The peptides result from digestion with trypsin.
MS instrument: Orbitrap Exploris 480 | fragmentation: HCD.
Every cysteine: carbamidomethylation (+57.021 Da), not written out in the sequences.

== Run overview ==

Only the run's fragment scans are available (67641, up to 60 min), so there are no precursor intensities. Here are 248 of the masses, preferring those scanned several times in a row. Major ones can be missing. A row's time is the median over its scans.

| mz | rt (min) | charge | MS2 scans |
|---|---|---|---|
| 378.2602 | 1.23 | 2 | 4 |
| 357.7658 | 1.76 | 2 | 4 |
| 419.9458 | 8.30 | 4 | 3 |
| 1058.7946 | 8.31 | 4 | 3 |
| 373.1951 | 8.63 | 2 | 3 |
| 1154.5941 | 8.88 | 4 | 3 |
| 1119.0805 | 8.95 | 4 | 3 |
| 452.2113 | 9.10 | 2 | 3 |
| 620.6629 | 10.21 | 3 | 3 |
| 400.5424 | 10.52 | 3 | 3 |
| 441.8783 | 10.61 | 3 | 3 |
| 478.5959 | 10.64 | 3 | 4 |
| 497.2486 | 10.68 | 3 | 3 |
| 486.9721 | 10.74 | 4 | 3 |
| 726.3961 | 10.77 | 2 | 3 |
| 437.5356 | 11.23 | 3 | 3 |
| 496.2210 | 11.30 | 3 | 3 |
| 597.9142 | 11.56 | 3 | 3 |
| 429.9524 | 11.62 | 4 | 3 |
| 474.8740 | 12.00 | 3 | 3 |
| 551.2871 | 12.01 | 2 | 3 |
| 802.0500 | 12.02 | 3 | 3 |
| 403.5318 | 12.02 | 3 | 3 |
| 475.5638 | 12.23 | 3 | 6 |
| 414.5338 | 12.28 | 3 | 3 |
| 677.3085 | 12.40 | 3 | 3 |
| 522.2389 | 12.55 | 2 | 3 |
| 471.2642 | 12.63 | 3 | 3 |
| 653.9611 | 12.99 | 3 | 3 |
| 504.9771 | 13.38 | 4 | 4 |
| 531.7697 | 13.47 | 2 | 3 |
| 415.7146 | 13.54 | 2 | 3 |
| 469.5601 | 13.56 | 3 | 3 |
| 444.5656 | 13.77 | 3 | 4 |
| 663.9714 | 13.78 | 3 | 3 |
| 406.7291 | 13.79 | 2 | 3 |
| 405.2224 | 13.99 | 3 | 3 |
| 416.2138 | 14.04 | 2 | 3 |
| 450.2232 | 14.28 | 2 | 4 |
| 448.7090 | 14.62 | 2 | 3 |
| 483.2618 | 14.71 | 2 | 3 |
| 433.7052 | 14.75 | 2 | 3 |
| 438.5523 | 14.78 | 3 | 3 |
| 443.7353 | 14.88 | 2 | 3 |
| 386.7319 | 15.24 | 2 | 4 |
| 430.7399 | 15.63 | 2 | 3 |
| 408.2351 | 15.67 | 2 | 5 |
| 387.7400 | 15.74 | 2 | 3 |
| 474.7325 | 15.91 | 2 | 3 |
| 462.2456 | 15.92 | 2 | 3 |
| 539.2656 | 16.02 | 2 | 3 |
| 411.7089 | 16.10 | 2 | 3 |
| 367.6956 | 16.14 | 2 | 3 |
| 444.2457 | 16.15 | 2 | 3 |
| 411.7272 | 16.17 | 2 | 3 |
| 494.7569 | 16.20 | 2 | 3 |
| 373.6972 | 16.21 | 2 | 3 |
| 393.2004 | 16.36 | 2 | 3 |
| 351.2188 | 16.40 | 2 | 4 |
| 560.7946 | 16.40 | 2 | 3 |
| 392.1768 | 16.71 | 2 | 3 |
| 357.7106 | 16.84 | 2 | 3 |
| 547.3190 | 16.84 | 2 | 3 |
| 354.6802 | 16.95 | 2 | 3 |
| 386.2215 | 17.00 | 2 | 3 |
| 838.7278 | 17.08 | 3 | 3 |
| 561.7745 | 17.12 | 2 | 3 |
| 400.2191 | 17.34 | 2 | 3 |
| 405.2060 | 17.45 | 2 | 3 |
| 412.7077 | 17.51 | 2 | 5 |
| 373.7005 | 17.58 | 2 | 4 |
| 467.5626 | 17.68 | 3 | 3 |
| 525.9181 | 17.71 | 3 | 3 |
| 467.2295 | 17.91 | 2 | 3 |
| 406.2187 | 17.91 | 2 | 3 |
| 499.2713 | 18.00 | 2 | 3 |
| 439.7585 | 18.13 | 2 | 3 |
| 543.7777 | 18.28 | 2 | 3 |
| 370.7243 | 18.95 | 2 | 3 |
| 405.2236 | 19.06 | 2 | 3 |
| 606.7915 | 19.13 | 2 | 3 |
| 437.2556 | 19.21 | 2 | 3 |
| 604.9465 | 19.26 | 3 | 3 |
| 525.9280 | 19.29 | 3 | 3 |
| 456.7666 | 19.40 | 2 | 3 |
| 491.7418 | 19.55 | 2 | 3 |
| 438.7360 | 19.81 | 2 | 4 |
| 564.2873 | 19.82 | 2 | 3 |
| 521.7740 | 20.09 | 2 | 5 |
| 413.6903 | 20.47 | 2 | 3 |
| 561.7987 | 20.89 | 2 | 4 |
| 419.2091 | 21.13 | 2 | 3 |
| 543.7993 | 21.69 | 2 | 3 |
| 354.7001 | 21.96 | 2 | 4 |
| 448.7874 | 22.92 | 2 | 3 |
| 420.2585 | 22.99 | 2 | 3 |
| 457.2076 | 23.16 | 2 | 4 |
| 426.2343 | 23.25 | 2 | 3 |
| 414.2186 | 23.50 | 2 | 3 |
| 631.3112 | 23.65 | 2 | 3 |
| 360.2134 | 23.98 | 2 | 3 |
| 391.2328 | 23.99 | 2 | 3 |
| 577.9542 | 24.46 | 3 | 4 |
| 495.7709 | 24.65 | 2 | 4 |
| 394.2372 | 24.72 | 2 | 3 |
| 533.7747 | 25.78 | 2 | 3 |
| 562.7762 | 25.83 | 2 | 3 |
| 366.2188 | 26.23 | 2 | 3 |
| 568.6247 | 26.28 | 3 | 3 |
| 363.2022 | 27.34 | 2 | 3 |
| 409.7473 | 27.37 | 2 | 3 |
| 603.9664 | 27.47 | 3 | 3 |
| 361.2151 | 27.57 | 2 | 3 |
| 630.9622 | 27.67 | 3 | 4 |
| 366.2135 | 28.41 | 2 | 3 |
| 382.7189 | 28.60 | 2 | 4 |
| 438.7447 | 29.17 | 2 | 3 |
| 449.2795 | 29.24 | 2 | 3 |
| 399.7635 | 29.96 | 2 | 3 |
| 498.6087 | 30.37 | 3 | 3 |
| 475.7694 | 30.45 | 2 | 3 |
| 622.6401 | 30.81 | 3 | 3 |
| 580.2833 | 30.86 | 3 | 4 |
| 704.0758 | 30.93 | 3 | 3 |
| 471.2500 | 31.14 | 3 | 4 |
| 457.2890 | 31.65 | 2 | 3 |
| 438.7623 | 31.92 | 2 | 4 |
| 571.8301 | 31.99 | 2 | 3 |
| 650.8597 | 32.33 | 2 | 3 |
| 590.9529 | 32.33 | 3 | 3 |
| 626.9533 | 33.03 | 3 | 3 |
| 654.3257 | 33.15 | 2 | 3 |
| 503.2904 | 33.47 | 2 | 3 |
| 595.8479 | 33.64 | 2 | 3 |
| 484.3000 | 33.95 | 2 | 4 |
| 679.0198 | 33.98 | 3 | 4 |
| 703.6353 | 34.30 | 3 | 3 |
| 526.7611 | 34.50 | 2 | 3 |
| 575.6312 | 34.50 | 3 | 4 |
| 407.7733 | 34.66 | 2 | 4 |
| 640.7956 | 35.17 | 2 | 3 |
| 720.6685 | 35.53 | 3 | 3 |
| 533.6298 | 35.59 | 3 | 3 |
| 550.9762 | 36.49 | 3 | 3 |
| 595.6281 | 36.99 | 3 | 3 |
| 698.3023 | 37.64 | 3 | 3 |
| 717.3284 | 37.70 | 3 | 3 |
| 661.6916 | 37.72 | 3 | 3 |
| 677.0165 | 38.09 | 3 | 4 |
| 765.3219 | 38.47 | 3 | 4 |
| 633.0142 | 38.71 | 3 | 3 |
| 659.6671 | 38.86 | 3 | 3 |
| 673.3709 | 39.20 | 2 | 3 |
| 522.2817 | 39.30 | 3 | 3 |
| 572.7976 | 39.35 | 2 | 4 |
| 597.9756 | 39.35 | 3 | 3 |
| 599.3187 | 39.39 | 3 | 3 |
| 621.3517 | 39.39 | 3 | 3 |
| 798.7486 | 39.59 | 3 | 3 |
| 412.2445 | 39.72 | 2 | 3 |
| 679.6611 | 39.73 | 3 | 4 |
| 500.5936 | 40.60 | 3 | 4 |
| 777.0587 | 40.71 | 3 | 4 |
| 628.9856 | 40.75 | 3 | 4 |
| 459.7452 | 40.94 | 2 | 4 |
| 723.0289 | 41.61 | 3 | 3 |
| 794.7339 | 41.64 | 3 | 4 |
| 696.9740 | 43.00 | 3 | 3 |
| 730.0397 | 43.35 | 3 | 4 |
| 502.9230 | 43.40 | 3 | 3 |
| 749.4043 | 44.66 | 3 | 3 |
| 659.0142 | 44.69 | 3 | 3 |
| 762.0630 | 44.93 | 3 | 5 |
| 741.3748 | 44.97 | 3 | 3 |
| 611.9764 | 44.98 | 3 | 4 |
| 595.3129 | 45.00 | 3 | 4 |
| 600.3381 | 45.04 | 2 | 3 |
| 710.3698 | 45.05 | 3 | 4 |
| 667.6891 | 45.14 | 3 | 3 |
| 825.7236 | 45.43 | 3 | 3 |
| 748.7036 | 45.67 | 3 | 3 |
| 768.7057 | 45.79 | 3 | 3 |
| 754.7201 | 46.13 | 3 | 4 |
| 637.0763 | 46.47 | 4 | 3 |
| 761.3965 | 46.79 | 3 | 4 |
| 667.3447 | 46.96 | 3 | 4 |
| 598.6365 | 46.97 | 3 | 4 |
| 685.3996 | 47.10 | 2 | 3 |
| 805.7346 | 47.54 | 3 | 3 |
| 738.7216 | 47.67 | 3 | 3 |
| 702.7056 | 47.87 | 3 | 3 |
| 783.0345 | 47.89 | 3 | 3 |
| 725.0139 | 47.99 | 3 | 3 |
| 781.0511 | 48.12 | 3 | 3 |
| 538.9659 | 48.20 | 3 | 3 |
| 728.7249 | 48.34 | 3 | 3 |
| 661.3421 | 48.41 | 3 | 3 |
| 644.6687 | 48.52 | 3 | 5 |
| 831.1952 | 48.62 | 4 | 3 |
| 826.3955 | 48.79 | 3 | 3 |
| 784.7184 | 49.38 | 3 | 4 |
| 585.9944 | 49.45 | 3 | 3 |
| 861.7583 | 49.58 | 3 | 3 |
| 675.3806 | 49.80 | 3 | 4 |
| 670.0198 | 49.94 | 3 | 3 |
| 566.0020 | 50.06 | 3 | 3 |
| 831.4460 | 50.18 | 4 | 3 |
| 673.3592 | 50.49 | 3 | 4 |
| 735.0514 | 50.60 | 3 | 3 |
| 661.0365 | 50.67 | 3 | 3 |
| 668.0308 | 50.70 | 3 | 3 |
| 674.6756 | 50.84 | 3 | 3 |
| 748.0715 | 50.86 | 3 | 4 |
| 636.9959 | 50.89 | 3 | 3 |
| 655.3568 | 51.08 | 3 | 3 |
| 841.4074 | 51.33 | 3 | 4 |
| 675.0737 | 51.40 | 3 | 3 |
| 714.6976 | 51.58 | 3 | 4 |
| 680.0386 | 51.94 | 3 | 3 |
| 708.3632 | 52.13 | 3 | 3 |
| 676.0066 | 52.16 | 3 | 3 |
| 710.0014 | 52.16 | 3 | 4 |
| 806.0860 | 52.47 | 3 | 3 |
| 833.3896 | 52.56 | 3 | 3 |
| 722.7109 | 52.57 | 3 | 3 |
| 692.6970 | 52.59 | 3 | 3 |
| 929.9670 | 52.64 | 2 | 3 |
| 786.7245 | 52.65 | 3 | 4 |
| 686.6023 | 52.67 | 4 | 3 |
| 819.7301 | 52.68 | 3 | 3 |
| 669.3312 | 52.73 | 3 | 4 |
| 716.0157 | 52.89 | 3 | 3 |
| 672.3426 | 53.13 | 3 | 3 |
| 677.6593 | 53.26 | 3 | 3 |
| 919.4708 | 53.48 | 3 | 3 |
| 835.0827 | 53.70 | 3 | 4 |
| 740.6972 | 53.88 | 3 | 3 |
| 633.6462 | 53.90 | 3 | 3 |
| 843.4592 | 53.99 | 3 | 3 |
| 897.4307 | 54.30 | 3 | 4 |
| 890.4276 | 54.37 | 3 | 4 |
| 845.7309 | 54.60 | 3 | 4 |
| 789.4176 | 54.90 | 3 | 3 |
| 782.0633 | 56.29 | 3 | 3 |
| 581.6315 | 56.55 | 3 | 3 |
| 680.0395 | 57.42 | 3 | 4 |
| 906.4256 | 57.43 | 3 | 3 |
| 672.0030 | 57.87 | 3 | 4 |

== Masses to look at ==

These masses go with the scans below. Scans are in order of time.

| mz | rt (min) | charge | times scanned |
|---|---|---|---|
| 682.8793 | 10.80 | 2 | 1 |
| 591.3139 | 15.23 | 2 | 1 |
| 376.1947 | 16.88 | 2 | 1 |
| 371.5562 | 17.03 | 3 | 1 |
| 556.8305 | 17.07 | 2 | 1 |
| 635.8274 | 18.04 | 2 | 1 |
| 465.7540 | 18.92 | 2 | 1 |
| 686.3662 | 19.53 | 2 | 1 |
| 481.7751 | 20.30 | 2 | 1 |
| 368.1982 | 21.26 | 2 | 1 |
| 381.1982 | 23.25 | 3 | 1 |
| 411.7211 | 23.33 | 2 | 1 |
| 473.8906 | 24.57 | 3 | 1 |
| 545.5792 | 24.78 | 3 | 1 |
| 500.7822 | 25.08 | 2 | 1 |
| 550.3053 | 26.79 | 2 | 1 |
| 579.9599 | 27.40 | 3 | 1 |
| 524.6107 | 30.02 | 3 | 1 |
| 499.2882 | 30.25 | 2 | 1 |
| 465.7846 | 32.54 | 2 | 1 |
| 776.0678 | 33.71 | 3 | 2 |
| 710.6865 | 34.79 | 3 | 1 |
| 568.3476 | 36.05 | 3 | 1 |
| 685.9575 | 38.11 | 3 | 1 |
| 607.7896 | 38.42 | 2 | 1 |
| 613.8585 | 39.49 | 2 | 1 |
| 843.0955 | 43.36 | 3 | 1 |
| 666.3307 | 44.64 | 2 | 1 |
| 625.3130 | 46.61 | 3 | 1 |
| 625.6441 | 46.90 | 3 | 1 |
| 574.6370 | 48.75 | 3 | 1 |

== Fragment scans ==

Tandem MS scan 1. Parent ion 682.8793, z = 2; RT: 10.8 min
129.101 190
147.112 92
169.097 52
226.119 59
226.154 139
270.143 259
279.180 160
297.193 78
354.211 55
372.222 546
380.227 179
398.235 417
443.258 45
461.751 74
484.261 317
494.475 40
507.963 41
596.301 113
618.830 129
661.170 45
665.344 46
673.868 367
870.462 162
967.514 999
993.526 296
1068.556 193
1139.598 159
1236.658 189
Likeliest peptide: KPATPPSTAAAPGAK (confidence 0.99)
Assigned peaks: [(147.112, "y1"), (372.222, "y4"), (443.258, "y5"), (870.462, "y10"), (967.514, "y11"), (484.261, "y11++"), (1068.556, "y12"), (1139.598, "y13"), (1236.658, "y14"), (618.830, "y14++"), (226.154, "b2"), (297.193, "b3"), (398.235, "b4"), (461.751, "b10++"), (993.526, "b11"), (129.101, "y1-H2O"), (354.211, "y4-H2O"), (279.180, "b3-H2O"), (380.227, "b4-H2O"), (673.868, "precursor-H2O++"), (169.097, "internal PA"), (270.143, "internal PAT")]

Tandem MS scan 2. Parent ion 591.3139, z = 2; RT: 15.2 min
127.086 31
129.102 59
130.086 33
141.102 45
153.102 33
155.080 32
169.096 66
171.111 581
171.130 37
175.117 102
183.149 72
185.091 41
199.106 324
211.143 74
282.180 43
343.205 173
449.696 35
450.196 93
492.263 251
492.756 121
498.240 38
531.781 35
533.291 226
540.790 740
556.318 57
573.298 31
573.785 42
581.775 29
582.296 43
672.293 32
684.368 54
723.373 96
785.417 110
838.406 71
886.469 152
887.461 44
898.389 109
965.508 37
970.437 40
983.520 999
Likeliest peptide: TPPTTQNGPLR (confidence 0.90)
Assigned peaks: [(175.117, "y1"), (556.318, "y5"), (684.368, "y6"), (785.417, "y7"), (886.469, "y8"), (983.520, "y9"), (492.263, "y9++"), (540.790, "y10++"), (199.106, "b2"), (965.508, "y9-H2O"), (531.781, "y10-H2O++"), (171.111, "a2"), (127.086, "internal GP-CO"), (155.080, "internal GP"), (183.149, "internal PL-CO"), (211.143, "internal PL")]

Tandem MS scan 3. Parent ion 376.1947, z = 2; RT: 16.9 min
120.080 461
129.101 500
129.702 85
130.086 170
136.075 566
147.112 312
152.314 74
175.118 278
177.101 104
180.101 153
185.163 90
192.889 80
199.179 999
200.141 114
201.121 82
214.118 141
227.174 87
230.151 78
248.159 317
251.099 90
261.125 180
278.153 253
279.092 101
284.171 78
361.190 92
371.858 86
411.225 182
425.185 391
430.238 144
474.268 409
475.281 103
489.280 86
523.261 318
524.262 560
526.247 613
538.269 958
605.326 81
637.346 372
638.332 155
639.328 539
Likeliest peptide: GGVIM[Oxidation]MK (confidence 0.95)
Assigned peaks: [(147.112, "y1"), (278.153, "y2"), (425.185, "y3"), (538.269, "y4"), (637.346, "y5"), (214.118, "b3"), (129.101, "y1-H2O"), (130.086, "y1-NH3"), (261.125, "y2-NH3"), (361.190, "y3-CH4SO")]

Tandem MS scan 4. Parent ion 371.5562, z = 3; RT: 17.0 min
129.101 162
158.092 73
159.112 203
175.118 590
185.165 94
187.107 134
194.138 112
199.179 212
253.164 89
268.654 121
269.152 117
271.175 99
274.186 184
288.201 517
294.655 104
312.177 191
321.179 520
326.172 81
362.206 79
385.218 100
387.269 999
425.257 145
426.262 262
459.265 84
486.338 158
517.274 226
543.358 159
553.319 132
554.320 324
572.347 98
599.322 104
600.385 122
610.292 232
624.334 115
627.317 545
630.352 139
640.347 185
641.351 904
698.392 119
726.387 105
Likeliest peptide: LRDQGGVVLR (confidence 0.99)
Assigned peaks: [(175.118, "y1"), (288.201, "y2"), (387.269, "y3"), (194.138, "y3++"), (486.338, "y4"), (543.358, "y5"), (600.385, "y6"), (385.218, "b3"), (627.317, "b6"), (726.387, "b7"), (158.092, "y1-NH3"), (271.175, "y2-NH3"), (253.164, "b2-NH3"), (610.292, "b6-NH3"), (599.322, "a6"), (698.392, "a7")]

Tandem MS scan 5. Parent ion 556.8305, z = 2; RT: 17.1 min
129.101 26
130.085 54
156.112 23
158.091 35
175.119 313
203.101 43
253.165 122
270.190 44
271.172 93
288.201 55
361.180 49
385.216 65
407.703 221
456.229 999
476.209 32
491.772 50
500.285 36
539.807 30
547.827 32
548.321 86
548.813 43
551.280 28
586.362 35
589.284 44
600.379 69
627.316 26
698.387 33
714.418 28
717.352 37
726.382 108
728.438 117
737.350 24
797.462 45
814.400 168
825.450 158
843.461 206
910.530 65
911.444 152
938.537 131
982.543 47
Same neutral mass as scan 4, in a different charge state and at about the same time. Recurring here: that scan's b3, b6, b7, y1, y2 and y6.
Likeliest peptide: LRDQGGVVLR (confidence 0.99)
Assigned peaks: [(175.119, "y1"), (288.201, "y2"), (600.379, "y6"), (728.438, "y7"), (843.461, "y8"), (500.285, "y9++"), (270.190, "b2"), (385.216, "b3"), (627.316, "b6"), (726.382, "b7"), (825.450, "b8"), (938.537, "b9"), (158.091, "y1-NH3"), (271.172, "y2-NH3"), (982.543, "y9-NH3"), (491.772, "y9-NH3++"), (253.165, "b2-NH3"), (698.387, "a7"), (797.462, "a8"), (547.827, "precursor-H2O++")]

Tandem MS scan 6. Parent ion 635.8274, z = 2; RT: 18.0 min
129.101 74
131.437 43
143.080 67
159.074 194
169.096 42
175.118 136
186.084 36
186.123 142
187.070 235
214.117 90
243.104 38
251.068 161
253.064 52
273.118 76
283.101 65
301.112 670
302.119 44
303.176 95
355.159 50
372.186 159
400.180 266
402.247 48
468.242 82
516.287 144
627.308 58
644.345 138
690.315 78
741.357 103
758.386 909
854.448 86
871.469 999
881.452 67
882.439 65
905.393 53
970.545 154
Likeliest peptide: DANVINQNVQR (confidence 0.99)
Assigned peaks: [(175.118, "y1"), (303.176, "y2"), (402.247, "y3"), (516.287, "y4"), (644.345, "y5"), (758.386, "y6"), (871.469, "y7"), (970.545, "y8"), (187.070, "b2"), (301.112, "b3"), (400.180, "b4"), (627.308, "b6"), (741.357, "y6-NH3"), (854.448, "y7-NH3"), (283.101, "b3-H2O"), (159.074, "a2"), (273.118, "a3"), (372.186, "a4"), (186.084, "internal AN"), (186.123, "internal NV-CO"), (214.117, "internal NV")]

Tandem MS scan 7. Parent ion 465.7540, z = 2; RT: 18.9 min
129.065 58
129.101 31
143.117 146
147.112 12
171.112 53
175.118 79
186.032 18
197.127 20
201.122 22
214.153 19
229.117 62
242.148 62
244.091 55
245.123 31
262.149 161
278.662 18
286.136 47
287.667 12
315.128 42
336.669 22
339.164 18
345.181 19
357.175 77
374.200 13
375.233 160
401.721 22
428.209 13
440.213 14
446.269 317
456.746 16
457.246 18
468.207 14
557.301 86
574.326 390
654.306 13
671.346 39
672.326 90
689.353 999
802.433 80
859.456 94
Likeliest peptide: AGLDQAISR (confidence 0.99)
Assigned peaks: [(175.118, "y1"), (262.149, "y2"), (375.233, "y3"), (446.269, "y4"), (574.326, "y5"), (287.667, "y5++"), (689.353, "y6"), (345.181, "y6++"), (802.433, "y7"), (401.721, "y7++"), (859.456, "y8"), (129.065, "b2"), (242.148, "b3"), (357.175, "b4"), (245.123, "y2-NH3"), (557.301, "y5-NH3"), (278.662, "y5-H2O++"), (671.346, "y6-H2O"), (672.326, "y6-NH3"), (336.669, "y6-NH3++"), (339.164, "b4-H2O"), (468.207, "b5-NH3"), (214.153, "a3"), (456.746, "precursor-H2O++"), (143.117, "internal GL-CO"), (171.112, "internal GL"), (201.122, "internal IS"), (229.117, "internal LD"), (244.091, "internal DQ"), (286.136, "internal GLD"), (315.128, "internal DQA"), (428.209, "internal LDQA"), (457.246, "precursor-H2O++ isotope")]

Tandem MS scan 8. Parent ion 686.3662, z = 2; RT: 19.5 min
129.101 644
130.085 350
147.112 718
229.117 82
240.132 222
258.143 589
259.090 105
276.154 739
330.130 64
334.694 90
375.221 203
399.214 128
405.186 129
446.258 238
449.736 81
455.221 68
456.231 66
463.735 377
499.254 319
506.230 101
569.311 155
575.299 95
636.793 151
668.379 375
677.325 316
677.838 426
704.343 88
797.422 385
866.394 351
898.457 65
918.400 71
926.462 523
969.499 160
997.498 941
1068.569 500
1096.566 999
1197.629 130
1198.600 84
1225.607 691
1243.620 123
Likeliest peptide: RGNQIVEEAVEK (confidence 0.99)
Assigned peaks: [(147.112, "y1"), (276.154, "y2"), (375.221, "y3"), (446.258, "y4"), (575.299, "y5"), (704.343, "y6"), (456.231, "b4"), (569.311, "b5"), (668.379, "b6"), (334.694, "b6++"), (797.422, "b7"), (399.214, "b7++"), (926.462, "b8"), (463.735, "b8++"), (997.498, "b9"), (499.254, "b9++"), (1096.566, "b10"), (1225.607, "b11"), (129.101, "y1-H2O"), (130.085, "y1-NH3"), (258.143, "y2-H2O"), (455.221, "b8-NH3++"), (969.499, "a9"), (1068.569, "a10"), (229.117, "internal VE"), (259.090, "internal EE"), (330.130, "internal EEA")]

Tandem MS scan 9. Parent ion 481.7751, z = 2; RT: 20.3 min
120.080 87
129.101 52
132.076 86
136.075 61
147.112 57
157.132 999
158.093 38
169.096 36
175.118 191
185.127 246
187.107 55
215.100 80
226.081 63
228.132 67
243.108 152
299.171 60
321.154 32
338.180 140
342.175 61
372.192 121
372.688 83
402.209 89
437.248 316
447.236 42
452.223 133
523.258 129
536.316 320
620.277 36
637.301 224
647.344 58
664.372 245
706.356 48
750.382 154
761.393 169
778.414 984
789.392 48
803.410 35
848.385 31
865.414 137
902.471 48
Likeliest peptide: AINQVVYR (confidence 0.98)
Assigned peaks: [(175.118, "y1"), (338.180, "y2"), (437.248, "y3"), (536.316, "y4"), (664.372, "y5"), (778.414, "y6"), (185.127, "b2"), (299.171, "b3"), (158.093, "y1-NH3"), (321.154, "y2-NH3"), (647.344, "y5-NH3"), (761.393, "y6-NH3"), (157.132, "a2"), (228.132, "internal IN"), (243.108, "internal NQ"), (342.175, "internal NQV"), (136.075, "imm Y")]

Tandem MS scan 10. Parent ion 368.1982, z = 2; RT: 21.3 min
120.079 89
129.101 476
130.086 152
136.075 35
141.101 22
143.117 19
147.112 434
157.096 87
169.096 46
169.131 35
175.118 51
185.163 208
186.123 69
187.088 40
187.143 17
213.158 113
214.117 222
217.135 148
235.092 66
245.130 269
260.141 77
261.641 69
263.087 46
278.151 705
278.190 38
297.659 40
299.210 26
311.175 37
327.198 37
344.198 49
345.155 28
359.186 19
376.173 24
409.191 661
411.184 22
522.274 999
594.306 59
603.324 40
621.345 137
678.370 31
Against scan 3, this peptide measures about 15.99 Da lighter. Shared peaks include that scan's b3, y1 and y2. Shifted by that mass: scan 3's y3 to 409.191, y4 to 522.274, y5 to 621.345.
Likeliest peptide: GGVIMMK (confidence 0.99)
Assigned peaks: [(147.112, "y1"), (278.151, "y2"), (409.191, "y3"), (522.274, "y4"), (261.641, "y4++"), (621.345, "y5"), (311.175, "y5++"), (678.370, "y6"), (214.117, "b3"), (327.198, "b4"), (129.101, "y1-H2O"), (130.086, "y1-NH3"), (260.141, "y2-H2O"), (186.123, "a3"), (359.186, "precursor-H2O++"), (157.096, "internal GV"), (185.163, "internal VI-CO"), (213.158, "internal VI"), (217.135, "internal IM-CO"), (235.092, "internal MM-CO"), (245.130, "internal IM"), (263.087, "internal MM"), (344.198, "internal VIM"), (376.173, "internal IMM")]

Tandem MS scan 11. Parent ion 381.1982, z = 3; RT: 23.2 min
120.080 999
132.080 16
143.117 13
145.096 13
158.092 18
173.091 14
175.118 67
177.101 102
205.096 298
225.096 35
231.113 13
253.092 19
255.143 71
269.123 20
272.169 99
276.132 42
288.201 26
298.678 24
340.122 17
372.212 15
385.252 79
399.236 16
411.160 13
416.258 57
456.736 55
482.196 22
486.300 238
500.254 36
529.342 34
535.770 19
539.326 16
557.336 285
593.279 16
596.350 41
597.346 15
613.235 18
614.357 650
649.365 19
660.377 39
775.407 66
Likeliest peptide: AASHDMLQLR (confidence 0.90)
Assigned peaks: [(175.118, "y1"), (288.201, "y2"), (416.258, "y3"), (529.342, "y4"), (660.377, "y5"), (775.407, "y6"), (456.736, "y7++"), (500.254, "y8++"), (535.770, "y9++"), (482.196, "b5"), (613.235, "b6"), (158.092, "y1-NH3"), (399.236, "y3-NH3")]
Apparently also in the isolation window: FGATLPR (2+, m/z 381.22): b2 205.096, y2 272.169, b3 276.132, y3 385.252, y4 486.300, y5 557.336, y6 614.357

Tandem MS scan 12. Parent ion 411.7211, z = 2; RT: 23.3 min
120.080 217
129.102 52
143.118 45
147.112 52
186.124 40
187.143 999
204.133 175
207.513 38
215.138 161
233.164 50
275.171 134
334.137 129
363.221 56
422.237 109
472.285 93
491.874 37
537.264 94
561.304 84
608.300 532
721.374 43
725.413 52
Likeliest peptide: TLADFAGK (confidence 0.99)
Assigned peaks: [(147.112, "y1"), (204.133, "y2"), (275.171, "y3"), (422.237, "y4"), (537.264, "y5"), (608.300, "y6"), (215.138, "b2"), (129.102, "y1-H2O"), (186.124, "y2-H2O"), (187.143, "a2"), (334.137, "internal ADF"), (120.080, "imm F")]

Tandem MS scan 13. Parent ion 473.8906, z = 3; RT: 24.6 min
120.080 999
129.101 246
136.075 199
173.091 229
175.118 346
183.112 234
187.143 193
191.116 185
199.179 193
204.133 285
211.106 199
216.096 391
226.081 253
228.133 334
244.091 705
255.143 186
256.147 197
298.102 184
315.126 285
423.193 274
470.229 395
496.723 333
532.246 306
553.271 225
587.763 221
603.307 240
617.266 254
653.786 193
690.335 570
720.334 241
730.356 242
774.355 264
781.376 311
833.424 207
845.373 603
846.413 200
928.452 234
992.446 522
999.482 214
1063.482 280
Likeliest peptide: INEAFDLM[Oxidation]HEGK (confidence 0.99)
Assigned peaks: [(204.133, "y2"), (470.229, "y4"), (617.266, "y5"), (730.356, "y6"), (845.373, "y7"), (423.193, "y7++"), (992.446, "y8"), (496.723, "y8++"), (1063.482, "y9"), (532.246, "y9++"), (653.786, "y11++"), (228.133, "b2"), (129.101, "y1-H2O"), (553.271, "y5-CH4SO"), (781.376, "y7-CH4SO"), (928.452, "y8-CH4SO"), (999.482, "y9-CH4SO"), (587.763, "y10-H2O++"), (211.106, "b2-NH3"), (216.096, "internal NE-CO"), (226.081, "internal NE-H2O"), (244.091, "internal NE"), (315.126, "internal NEA"), (120.080, "imm F")]

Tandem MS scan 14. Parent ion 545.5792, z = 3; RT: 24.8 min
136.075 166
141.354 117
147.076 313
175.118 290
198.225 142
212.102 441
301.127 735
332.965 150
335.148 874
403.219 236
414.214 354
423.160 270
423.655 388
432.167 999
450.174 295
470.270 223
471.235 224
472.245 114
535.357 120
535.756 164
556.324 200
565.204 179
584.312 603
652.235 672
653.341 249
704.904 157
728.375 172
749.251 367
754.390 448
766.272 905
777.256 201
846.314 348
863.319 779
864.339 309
Likeliest peptide: YHLGLSTPNSDDCR (confidence 0.99)
Assigned peaks: [(175.118, "y1"), (335.148, "y2"), (450.174, "y3"), (565.204, "y4"), (652.235, "y5"), (766.272, "y6"), (863.319, "y7"), (432.167, "y7++"), (301.127, "b2"), (414.214, "b3"), (471.235, "b4"), (584.312, "b5"), (749.251, "y6-NH3"), (846.314, "y7-NH3"), (423.160, "y7-H2O++"), (423.655, "y7-NH3++"), (653.341, "b6-H2O"), (754.390, "b7-H2O"), (556.324, "a5"), (212.102, "internal PN"), (136.075, "imm Y")]

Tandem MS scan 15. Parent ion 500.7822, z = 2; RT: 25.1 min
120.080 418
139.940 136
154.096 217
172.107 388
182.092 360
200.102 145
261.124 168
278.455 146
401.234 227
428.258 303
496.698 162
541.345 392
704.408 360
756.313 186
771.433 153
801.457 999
Likeliest peptide: QAPYLGPVR (confidence 0.90)
Assigned peaks: [(428.258, "y4"), (541.345, "y5"), (704.408, "y6"), (801.457, "y7"), (401.234, "y7++"), (200.102, "b2"), (182.092, "b2-H2O"), (172.107, "a2"), (261.124, "internal PY")]

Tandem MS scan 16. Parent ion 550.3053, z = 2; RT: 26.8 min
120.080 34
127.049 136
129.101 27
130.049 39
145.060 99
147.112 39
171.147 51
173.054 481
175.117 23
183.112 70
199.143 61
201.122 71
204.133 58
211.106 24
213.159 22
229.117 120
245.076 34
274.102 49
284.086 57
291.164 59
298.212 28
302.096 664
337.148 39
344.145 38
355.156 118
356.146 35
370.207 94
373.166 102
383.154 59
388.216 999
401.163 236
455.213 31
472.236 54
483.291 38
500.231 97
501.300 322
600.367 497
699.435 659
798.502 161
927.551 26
Likeliest peptide: GDEVVVLPSGK (confidence 0.99)
Assigned peaks: [(147.112, "y1"), (204.133, "y2"), (291.164, "y3"), (388.216, "y4"), (501.300, "y5"), (600.367, "y6"), (699.435, "y7"), (798.502, "y8"), (927.551, "y9"), (173.054, "b2"), (302.096, "b3"), (401.163, "b4"), (500.231, "b5"), (129.101, "y1-H2O"), (370.207, "y4-H2O"), (483.291, "y5-H2O"), (284.086, "b3-H2O"), (383.154, "b4-H2O"), (145.060, "a2"), (274.102, "a3"), (373.166, "a4"), (472.236, "a5"), (171.147, "internal VV-CO"), (199.143, "internal VV"), (201.122, "internal EV-CO"), (211.106, "internal EV-H2O"), (213.159, "internal VL"), (229.117, "internal EV"), (245.076, "internal DE"), (298.212, "internal VVV"), (344.145, "internal DEV")]

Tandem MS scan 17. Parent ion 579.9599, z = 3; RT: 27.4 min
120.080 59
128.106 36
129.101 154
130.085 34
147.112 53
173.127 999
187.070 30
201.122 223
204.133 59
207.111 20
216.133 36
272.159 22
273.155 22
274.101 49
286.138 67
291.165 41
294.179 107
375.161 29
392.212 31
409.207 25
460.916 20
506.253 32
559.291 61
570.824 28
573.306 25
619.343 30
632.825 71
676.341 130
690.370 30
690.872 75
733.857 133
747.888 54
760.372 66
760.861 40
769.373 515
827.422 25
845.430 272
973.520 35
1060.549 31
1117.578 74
Likeliest peptide: SIADSFGSKPELNTSGK (confidence 0.99)
Assigned peaks: [(147.112, "y1"), (204.133, "y2"), (291.165, "y3"), (392.212, "y4"), (506.253, "y5"), (619.343, "y6"), (845.430, "y8"), (973.520, "y9"), (1060.549, "y10"), (1117.578, "y11"), (559.291, "y11++"), (632.825, "y12++"), (676.341, "y13++"), (733.857, "y14++"), (769.373, "y15++"), (201.122, "b2"), (272.159, "b3"), (129.101, "y1-H2O"), (130.085, "y1-NH3"), (273.155, "y3-H2O"), (827.422, "y8-H2O"), (760.372, "y15-H2O++"), (760.861, "y15-NH3++"), (173.127, "a2"), (187.070, "internal AD"), (216.133, "internal SK"), (274.101, "internal ADS"), (120.080, "imm F")]

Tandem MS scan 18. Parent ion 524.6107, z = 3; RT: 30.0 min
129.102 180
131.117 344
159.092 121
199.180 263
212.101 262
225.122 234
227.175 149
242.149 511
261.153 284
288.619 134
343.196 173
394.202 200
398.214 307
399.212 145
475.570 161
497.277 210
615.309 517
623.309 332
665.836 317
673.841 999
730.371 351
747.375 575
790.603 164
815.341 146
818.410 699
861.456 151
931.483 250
Likeliest peptide: IQTPNSLASYVHGGK (confidence 0.99)
Assigned peaks: [(261.153, "y3"), (398.214, "y4"), (497.277, "y5"), (747.375, "y7"), (818.410, "y8"), (931.483, "y9"), (615.309, "y12++"), (665.836, "y13++"), (242.149, "b2"), (343.196, "b3"), (129.102, "y1-H2O"), (225.122, "b2-NH3"), (623.309, "b6-H2O"), (212.101, "internal PN")]

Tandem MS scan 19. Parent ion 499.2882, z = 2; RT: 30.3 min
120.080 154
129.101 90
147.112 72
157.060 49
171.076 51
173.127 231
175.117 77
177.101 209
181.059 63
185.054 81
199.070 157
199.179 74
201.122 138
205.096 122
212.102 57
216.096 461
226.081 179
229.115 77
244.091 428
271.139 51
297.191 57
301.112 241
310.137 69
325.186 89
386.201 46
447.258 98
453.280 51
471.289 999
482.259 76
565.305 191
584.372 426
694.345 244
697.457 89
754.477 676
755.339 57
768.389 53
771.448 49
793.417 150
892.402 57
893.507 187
Likeliest peptide: NEGILPGGLK (confidence 0.99)
Assigned peaks: [(147.112, "y1"), (471.289, "y5"), (584.372, "y6"), (697.457, "y7"), (754.477, "y8"), (244.091, "b2"), (301.112, "b3"), (129.101, "y1-H2O"), (226.081, "b2-H2O"), (216.096, "a2"), (212.102, "internal PGG"), (325.186, "internal LPGG")]

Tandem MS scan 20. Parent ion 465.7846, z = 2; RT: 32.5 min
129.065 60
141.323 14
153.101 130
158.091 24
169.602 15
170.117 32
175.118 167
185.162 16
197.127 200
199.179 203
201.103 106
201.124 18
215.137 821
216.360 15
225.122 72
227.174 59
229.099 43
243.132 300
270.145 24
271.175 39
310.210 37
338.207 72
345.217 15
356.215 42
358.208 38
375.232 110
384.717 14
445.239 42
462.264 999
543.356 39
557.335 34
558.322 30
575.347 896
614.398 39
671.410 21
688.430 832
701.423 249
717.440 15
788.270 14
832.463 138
Likeliest peptide: EIIISSLR (confidence 0.99)
Assigned peaks: [(175.118, "y1"), (375.232, "y3"), (462.264, "y4"), (575.347, "y5"), (688.430, "y6"), (243.132, "b2"), (356.215, "b3"), (158.091, "y1-NH3"), (271.175, "y2-NH3"), (358.208, "y3-NH3"), (445.239, "y4-NH3"), (557.335, "y5-H2O"), (558.322, "y5-NH3"), (671.410, "y6-NH3"), (225.122, "b2-H2O"), (338.207, "b3-H2O"), (215.137, "a2"), (199.179, "internal II-CO"), (227.174, "internal II")]

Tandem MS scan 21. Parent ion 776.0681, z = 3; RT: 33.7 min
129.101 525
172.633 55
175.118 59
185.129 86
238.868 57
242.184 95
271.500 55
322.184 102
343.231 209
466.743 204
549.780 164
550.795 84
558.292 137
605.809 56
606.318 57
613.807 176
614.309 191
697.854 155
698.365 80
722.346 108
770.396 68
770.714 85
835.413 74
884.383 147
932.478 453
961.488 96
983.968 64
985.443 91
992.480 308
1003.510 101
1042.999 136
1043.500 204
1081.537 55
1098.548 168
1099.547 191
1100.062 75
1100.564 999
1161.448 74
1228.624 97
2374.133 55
Likeliest peptide: KLTPSTEGFHQPAPLAEAD[Methyl]FR (confidence 0.55); else KLTPSTEGFHQPAPLAE[Methyl]ADFR (confidence 0.30)
The peaks do not settle the modification site.
Assigned peaks (best match): [(175.118, "y1"), (322.184, "y2"), (722.346, "y6"), (835.413, "y7"), (932.478, "y8"), (466.743, "y8++"), (1003.510, "y9"), (1100.564, "y10"), (550.795, "y10++"), (1228.624, "y11"), (992.480, "y18++"), (1042.999, "y19++"), (1099.547, "y20++"), (242.184, "b2"), (343.231, "b3"), (961.488, "b9"), (1098.548, "b10"), (549.780, "b10++"), (613.807, "b11++"), (697.854, "b13++"), (605.809, "y11-H2O++"), (983.968, "y18-NH3++"), (1081.537, "b10-NH3"), (770.396, "precursor-NH3+++"), (185.129, "internal LA"), (614.309, "b11++ isotope"), (1043.500, "y19++ isotope")]

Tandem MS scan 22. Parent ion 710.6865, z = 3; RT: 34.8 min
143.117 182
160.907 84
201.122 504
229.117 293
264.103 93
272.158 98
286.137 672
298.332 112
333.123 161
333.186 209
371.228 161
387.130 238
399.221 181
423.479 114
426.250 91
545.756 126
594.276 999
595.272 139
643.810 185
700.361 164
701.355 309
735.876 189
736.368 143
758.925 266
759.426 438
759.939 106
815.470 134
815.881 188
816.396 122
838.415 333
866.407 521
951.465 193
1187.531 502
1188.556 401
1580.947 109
Likeliest peptide: DLGITCALVPHDHPGVDTGR (confidence 0.99)
Assigned peaks: [(333.186, "y3"), (701.355, "y7"), (838.415, "y8"), (545.756, "y10++"), (1187.531, "y11"), (594.276, "y11++"), (643.810, "y12++"), (700.361, "y13++"), (735.876, "y14++"), (815.881, "y15++"), (866.407, "y16++"), (951.465, "y18++"), (229.117, "b2"), (286.137, "b3"), (399.221, "b4"), (201.122, "a2"), (371.228, "a4"), (272.158, "internal GIT"), (333.123, "internal TCA")]

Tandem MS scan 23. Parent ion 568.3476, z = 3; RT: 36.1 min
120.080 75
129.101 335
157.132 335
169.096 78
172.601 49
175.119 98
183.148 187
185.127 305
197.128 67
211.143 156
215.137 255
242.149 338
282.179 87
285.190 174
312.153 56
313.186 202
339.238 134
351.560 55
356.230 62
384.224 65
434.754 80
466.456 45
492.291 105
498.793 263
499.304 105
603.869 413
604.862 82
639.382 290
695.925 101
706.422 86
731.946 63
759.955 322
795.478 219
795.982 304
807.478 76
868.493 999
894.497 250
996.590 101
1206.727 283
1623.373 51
Likeliest peptide: IAGALAPIKPGNALQLR (confidence 0.99)
Assigned peaks: [(175.119, "y1"), (868.493, "y8"), (434.754, "y8++"), (996.590, "y9"), (498.793, "y9++"), (1206.727, "y11"), (603.869, "y11++"), (639.382, "y12++"), (695.925, "y13++"), (759.955, "y15++"), (795.478, "y16++"), (185.127, "b2"), (242.149, "b3"), (313.186, "b4"), (157.132, "a2"), (285.190, "a4"), (169.096, "internal AP"), (183.148, "internal PI-CO"), (211.143, "internal PI"), (282.179, "internal LAP"), (339.238, "internal PIK"), (795.982, "y16++ isotope")]

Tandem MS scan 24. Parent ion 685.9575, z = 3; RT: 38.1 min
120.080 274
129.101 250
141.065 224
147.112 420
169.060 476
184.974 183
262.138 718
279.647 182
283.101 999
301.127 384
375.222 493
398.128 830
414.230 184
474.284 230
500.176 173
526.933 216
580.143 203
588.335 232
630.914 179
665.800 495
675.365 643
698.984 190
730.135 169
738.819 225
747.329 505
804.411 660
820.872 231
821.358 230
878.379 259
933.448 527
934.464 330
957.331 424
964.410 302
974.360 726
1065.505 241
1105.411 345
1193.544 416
Likeliest peptide: EGNDFYHEMEESNVLDK (confidence 0.99)
Assigned peaks: [(147.112, "y1"), (262.138, "y2"), (375.222, "y3"), (474.284, "y4"), (588.335, "y5"), (675.365, "y6"), (804.411, "y7"), (933.448, "y8"), (1193.544, "y10"), (665.800, "y11++"), (747.329, "y12++"), (820.872, "y13++"), (878.379, "y14++"), (129.101, "y1-H2O"), (738.819, "y12-NH3++"), (169.060, "b2-H2O"), (283.101, "b3-H2O"), (398.128, "b4-H2O"), (974.360, "b8-H2O"), (1105.411, "b9-H2O"), (301.127, "internal YH"), (414.230, "internal SNVL"), (120.080, "imm F")]

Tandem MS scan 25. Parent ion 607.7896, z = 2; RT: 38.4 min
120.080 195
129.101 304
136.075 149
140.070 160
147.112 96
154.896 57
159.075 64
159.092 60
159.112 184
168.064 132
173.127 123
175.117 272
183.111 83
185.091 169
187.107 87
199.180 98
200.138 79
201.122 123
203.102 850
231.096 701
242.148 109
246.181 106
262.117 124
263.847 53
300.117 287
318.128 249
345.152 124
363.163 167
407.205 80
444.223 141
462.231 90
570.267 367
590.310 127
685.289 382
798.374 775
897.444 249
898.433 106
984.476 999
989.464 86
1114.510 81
Likeliest peptide: TESVLDYMTR (confidence 0.99)
Assigned peaks: [(175.117, "y1"), (407.205, "y3"), (570.267, "y4"), (685.289, "y5"), (798.374, "y6"), (897.444, "y7"), (984.476, "y8"), (231.096, "b2"), (318.128, "b3"), (300.117, "b3-H2O"), (203.102, "a2"), (159.112, "internal SV-CO"), (187.107, "internal SV"), (136.075, "imm Y")]

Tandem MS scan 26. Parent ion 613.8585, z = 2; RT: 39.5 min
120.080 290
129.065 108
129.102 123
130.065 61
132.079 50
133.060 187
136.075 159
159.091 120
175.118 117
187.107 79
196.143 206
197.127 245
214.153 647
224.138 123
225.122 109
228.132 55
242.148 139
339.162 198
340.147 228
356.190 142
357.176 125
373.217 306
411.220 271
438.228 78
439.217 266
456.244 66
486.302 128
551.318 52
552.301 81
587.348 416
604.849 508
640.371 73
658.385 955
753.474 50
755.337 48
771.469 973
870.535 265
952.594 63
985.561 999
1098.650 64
Likeliest peptide: QIDVLATLPTR (confidence 0.99)
Assigned peaks: [(175.118, "y1"), (373.217, "y3"), (486.302, "y4"), (587.348, "y5"), (658.385, "y6"), (771.469, "y7"), (870.535, "y8"), (985.561, "y9"), (1098.650, "y10"), (242.148, "b2"), (357.176, "b3"), (456.244, "b4"), (356.190, "y3-NH3"), (224.138, "b2-H2O"), (225.122, "b2-NH3"), (339.162, "b3-H2O"), (340.147, "b3-NH3"), (438.228, "b4-H2O"), (439.217, "b4-NH3"), (551.318, "b5-H2O"), (552.301, "b5-NH3"), (214.153, "a2"), (604.849, "precursor-H2O++")]

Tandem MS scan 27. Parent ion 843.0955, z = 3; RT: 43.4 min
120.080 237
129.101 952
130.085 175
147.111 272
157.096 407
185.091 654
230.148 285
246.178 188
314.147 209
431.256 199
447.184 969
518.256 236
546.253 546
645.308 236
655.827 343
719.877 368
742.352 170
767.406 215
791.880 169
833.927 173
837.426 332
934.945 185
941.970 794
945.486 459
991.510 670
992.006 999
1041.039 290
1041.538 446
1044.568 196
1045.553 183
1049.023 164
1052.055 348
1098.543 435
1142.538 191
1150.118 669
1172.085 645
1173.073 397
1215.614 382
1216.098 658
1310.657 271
Likeliest peptide: PSFDVVSELDKHEVTNAVENAVK (confidence 0.99)
Assigned peaks: [(147.111, "y1"), (246.178, "y2"), (431.256, "y4"), (945.486, "y9"), (1044.568, "y10"), (1310.657, "y12"), (655.827, "y12++"), (719.877, "y13++"), (833.927, "y15++"), (941.970, "y17++"), (991.510, "y18++"), (1041.039, "y19++"), (1098.543, "y20++"), (1172.085, "y21++"), (1215.614, "y22++"), (185.091, "b2"), (447.184, "b4"), (546.253, "b5"), (645.308, "b6"), (742.352, "b13++"), (791.880, "b14++"), (934.945, "b17++"), (1049.023, "b19++"), (129.101, "y1-H2O"), (130.085, "y1-NH3"), (314.147, "b3-H2O"), (157.096, "a2"), (518.256, "a5"), (837.426, "precursor-NH3+++"), (120.080, "imm F"), (992.006, "y18++ isotope"), (1041.538, "y19++ isotope")]

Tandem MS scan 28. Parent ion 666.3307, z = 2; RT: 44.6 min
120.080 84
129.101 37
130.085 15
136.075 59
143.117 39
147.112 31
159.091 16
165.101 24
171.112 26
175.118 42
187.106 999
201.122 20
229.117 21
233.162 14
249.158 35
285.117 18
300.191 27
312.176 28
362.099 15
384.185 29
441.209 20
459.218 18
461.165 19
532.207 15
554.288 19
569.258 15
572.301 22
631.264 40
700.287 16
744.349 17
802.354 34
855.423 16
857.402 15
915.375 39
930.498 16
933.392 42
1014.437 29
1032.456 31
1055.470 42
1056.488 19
Likeliest peptide: SGASVGIDDMVIPA (confidence 0.90)
Assigned peaks: [(187.106, "y2"), (300.191, "y3"), (459.218, "b6"), (572.301, "b7"), (802.354, "b9"), (933.392, "b10"), (1032.456, "b11"), (855.423, "y8-H2O"), (285.117, "b4-H2O"), (384.185, "b5-H2O"), (441.209, "b6-H2O"), (554.288, "b7-H2O"), (915.375, "b10-H2O"), (143.117, "internal GI-CO"), (171.112, "internal GI"), (201.122, "internal ID-CO"), (229.117, "internal ID"), (362.099, "internal DDM"), (461.165, "internal DDMV")]

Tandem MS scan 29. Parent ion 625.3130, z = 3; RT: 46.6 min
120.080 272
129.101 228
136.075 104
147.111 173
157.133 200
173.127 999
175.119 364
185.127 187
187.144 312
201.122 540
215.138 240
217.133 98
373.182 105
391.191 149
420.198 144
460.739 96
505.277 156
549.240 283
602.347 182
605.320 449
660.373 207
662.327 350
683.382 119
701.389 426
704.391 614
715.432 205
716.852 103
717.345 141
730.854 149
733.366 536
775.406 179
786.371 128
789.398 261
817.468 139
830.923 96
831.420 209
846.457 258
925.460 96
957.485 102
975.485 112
Likeliest peptide: ALVESNGDIELAIENMR (confidence 0.99)
Assigned peaks: [(175.119, "y1"), (420.198, "y3"), (549.240, "y4"), (662.327, "y5"), (733.366, "y6"), (846.457, "y7"), (975.485, "y8"), (185.127, "b2"), (786.371, "b8"), (957.485, "y8-H2O"), (157.133, "a2")]

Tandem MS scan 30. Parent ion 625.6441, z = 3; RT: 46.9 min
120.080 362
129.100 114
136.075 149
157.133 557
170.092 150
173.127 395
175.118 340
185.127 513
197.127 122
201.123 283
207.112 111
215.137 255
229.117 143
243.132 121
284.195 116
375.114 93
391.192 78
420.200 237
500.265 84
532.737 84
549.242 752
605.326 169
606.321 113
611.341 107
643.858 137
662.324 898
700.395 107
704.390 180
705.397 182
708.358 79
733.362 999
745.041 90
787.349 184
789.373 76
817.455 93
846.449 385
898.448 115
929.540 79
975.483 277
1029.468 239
Relative to scan 29, this peptide measures about 0.99 Da heavier. Recurring here: that scan's b2, y1, y3, y4, y5, y6, y7 and y8. Shifted by that mass: scan 29's b8 to 787.349.
Likeliest peptide: ALVESN[Deamidated]GDIELAIENMR (confidence 0.90)
Assigned peaks: [(175.118, "y1"), (420.200, "y3"), (549.242, "y4"), (662.324, "y5"), (733.362, "y6"), (846.449, "y7"), (975.483, "y8"), (185.127, "b2"), (284.195, "b3"), (500.265, "b5"), (787.349, "b8"), (1029.468, "b10"), (157.133, "a2"), (201.123, "internal VE-CO"), (215.137, "internal IE-CO"), (229.117, "internal VE"), (243.132, "internal IE"), (375.114, "internal SN[Deamidated]GD")]

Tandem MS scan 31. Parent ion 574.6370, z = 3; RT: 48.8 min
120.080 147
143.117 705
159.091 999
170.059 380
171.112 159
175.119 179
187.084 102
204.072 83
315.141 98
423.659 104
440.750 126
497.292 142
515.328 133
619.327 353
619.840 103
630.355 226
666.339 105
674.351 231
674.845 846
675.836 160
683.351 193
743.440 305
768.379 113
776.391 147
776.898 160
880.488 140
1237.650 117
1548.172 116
Likeliest peptide: GLWQEDLHLDNLLR (confidence 0.99)
Assigned peaks: [(175.119, "y1"), (515.328, "y4"), (630.355, "y5"), (743.440, "y6"), (880.488, "y7"), (440.750, "y7++"), (497.292, "y8++"), (1237.650, "y10"), (619.327, "y10++"), (683.351, "y11++"), (776.391, "y12++"), (171.112, "b2"), (674.351, "y11-H2O++"), (674.845, "y11-NH3++"), (143.117, "a2"), (315.141, "internal WQ"), (159.091, "imm W"), (776.898, "y12++ isotope")]

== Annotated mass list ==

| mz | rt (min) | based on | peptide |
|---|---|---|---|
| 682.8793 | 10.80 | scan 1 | KPATPPSTAAAPGAK |
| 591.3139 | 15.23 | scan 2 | TPPTTQNGPLR |
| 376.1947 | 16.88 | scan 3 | GGVIM[Oxidation]MK |
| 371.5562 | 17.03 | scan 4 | LRDQGGVVLR |
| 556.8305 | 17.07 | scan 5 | LRDQGGVVLR |
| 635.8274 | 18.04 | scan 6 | DANVINQNVQR |
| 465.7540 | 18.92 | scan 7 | AGLDQAISR |
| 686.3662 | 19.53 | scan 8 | RGNQIVEEAVEK |
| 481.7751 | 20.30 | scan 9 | AINQVVYR |
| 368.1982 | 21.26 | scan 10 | GGVIMMK |
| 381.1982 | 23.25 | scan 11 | AASHDMLQLR |
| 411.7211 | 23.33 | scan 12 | TLADFAGK |
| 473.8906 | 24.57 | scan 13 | INEAFDLM[Oxidation]HEGK |
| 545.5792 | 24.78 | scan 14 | YHLGLSTPNSDDCR |
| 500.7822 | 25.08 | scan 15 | QAPYLGPVR |
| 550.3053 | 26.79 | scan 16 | GDEVVVLPSGK |
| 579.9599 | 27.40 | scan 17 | SIADSFGSKPELNTSGK |
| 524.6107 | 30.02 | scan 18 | IQTPNSLASYVHGGK |
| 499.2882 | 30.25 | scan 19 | NEGILPGGLK |
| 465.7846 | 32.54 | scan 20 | EIIISSLR |
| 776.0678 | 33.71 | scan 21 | KLTPSTEGFHQPAPLAEAD[Methyl]FR (site uncertain) |
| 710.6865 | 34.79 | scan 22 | DLGITCALVPHDHPGVDTGR |
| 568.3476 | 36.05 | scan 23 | IAGALAPIKPGNALQLR |
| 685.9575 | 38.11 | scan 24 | EGNDFYHEMEESNVLDK |
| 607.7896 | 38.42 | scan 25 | TESVLDYMTR |
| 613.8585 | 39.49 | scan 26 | QIDVLATLPTR |
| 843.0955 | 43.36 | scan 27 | PSFDVVSELDKHEVTNAVENAVK |
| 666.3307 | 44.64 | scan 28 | SGASVGIDDMVIPA |
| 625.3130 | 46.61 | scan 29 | ALVESNGDIELAIENMR |
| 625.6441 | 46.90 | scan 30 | ALVESN[Deamidated]GDIELAIENMR |
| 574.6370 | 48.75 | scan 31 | GLWQEDLHLDNLLR |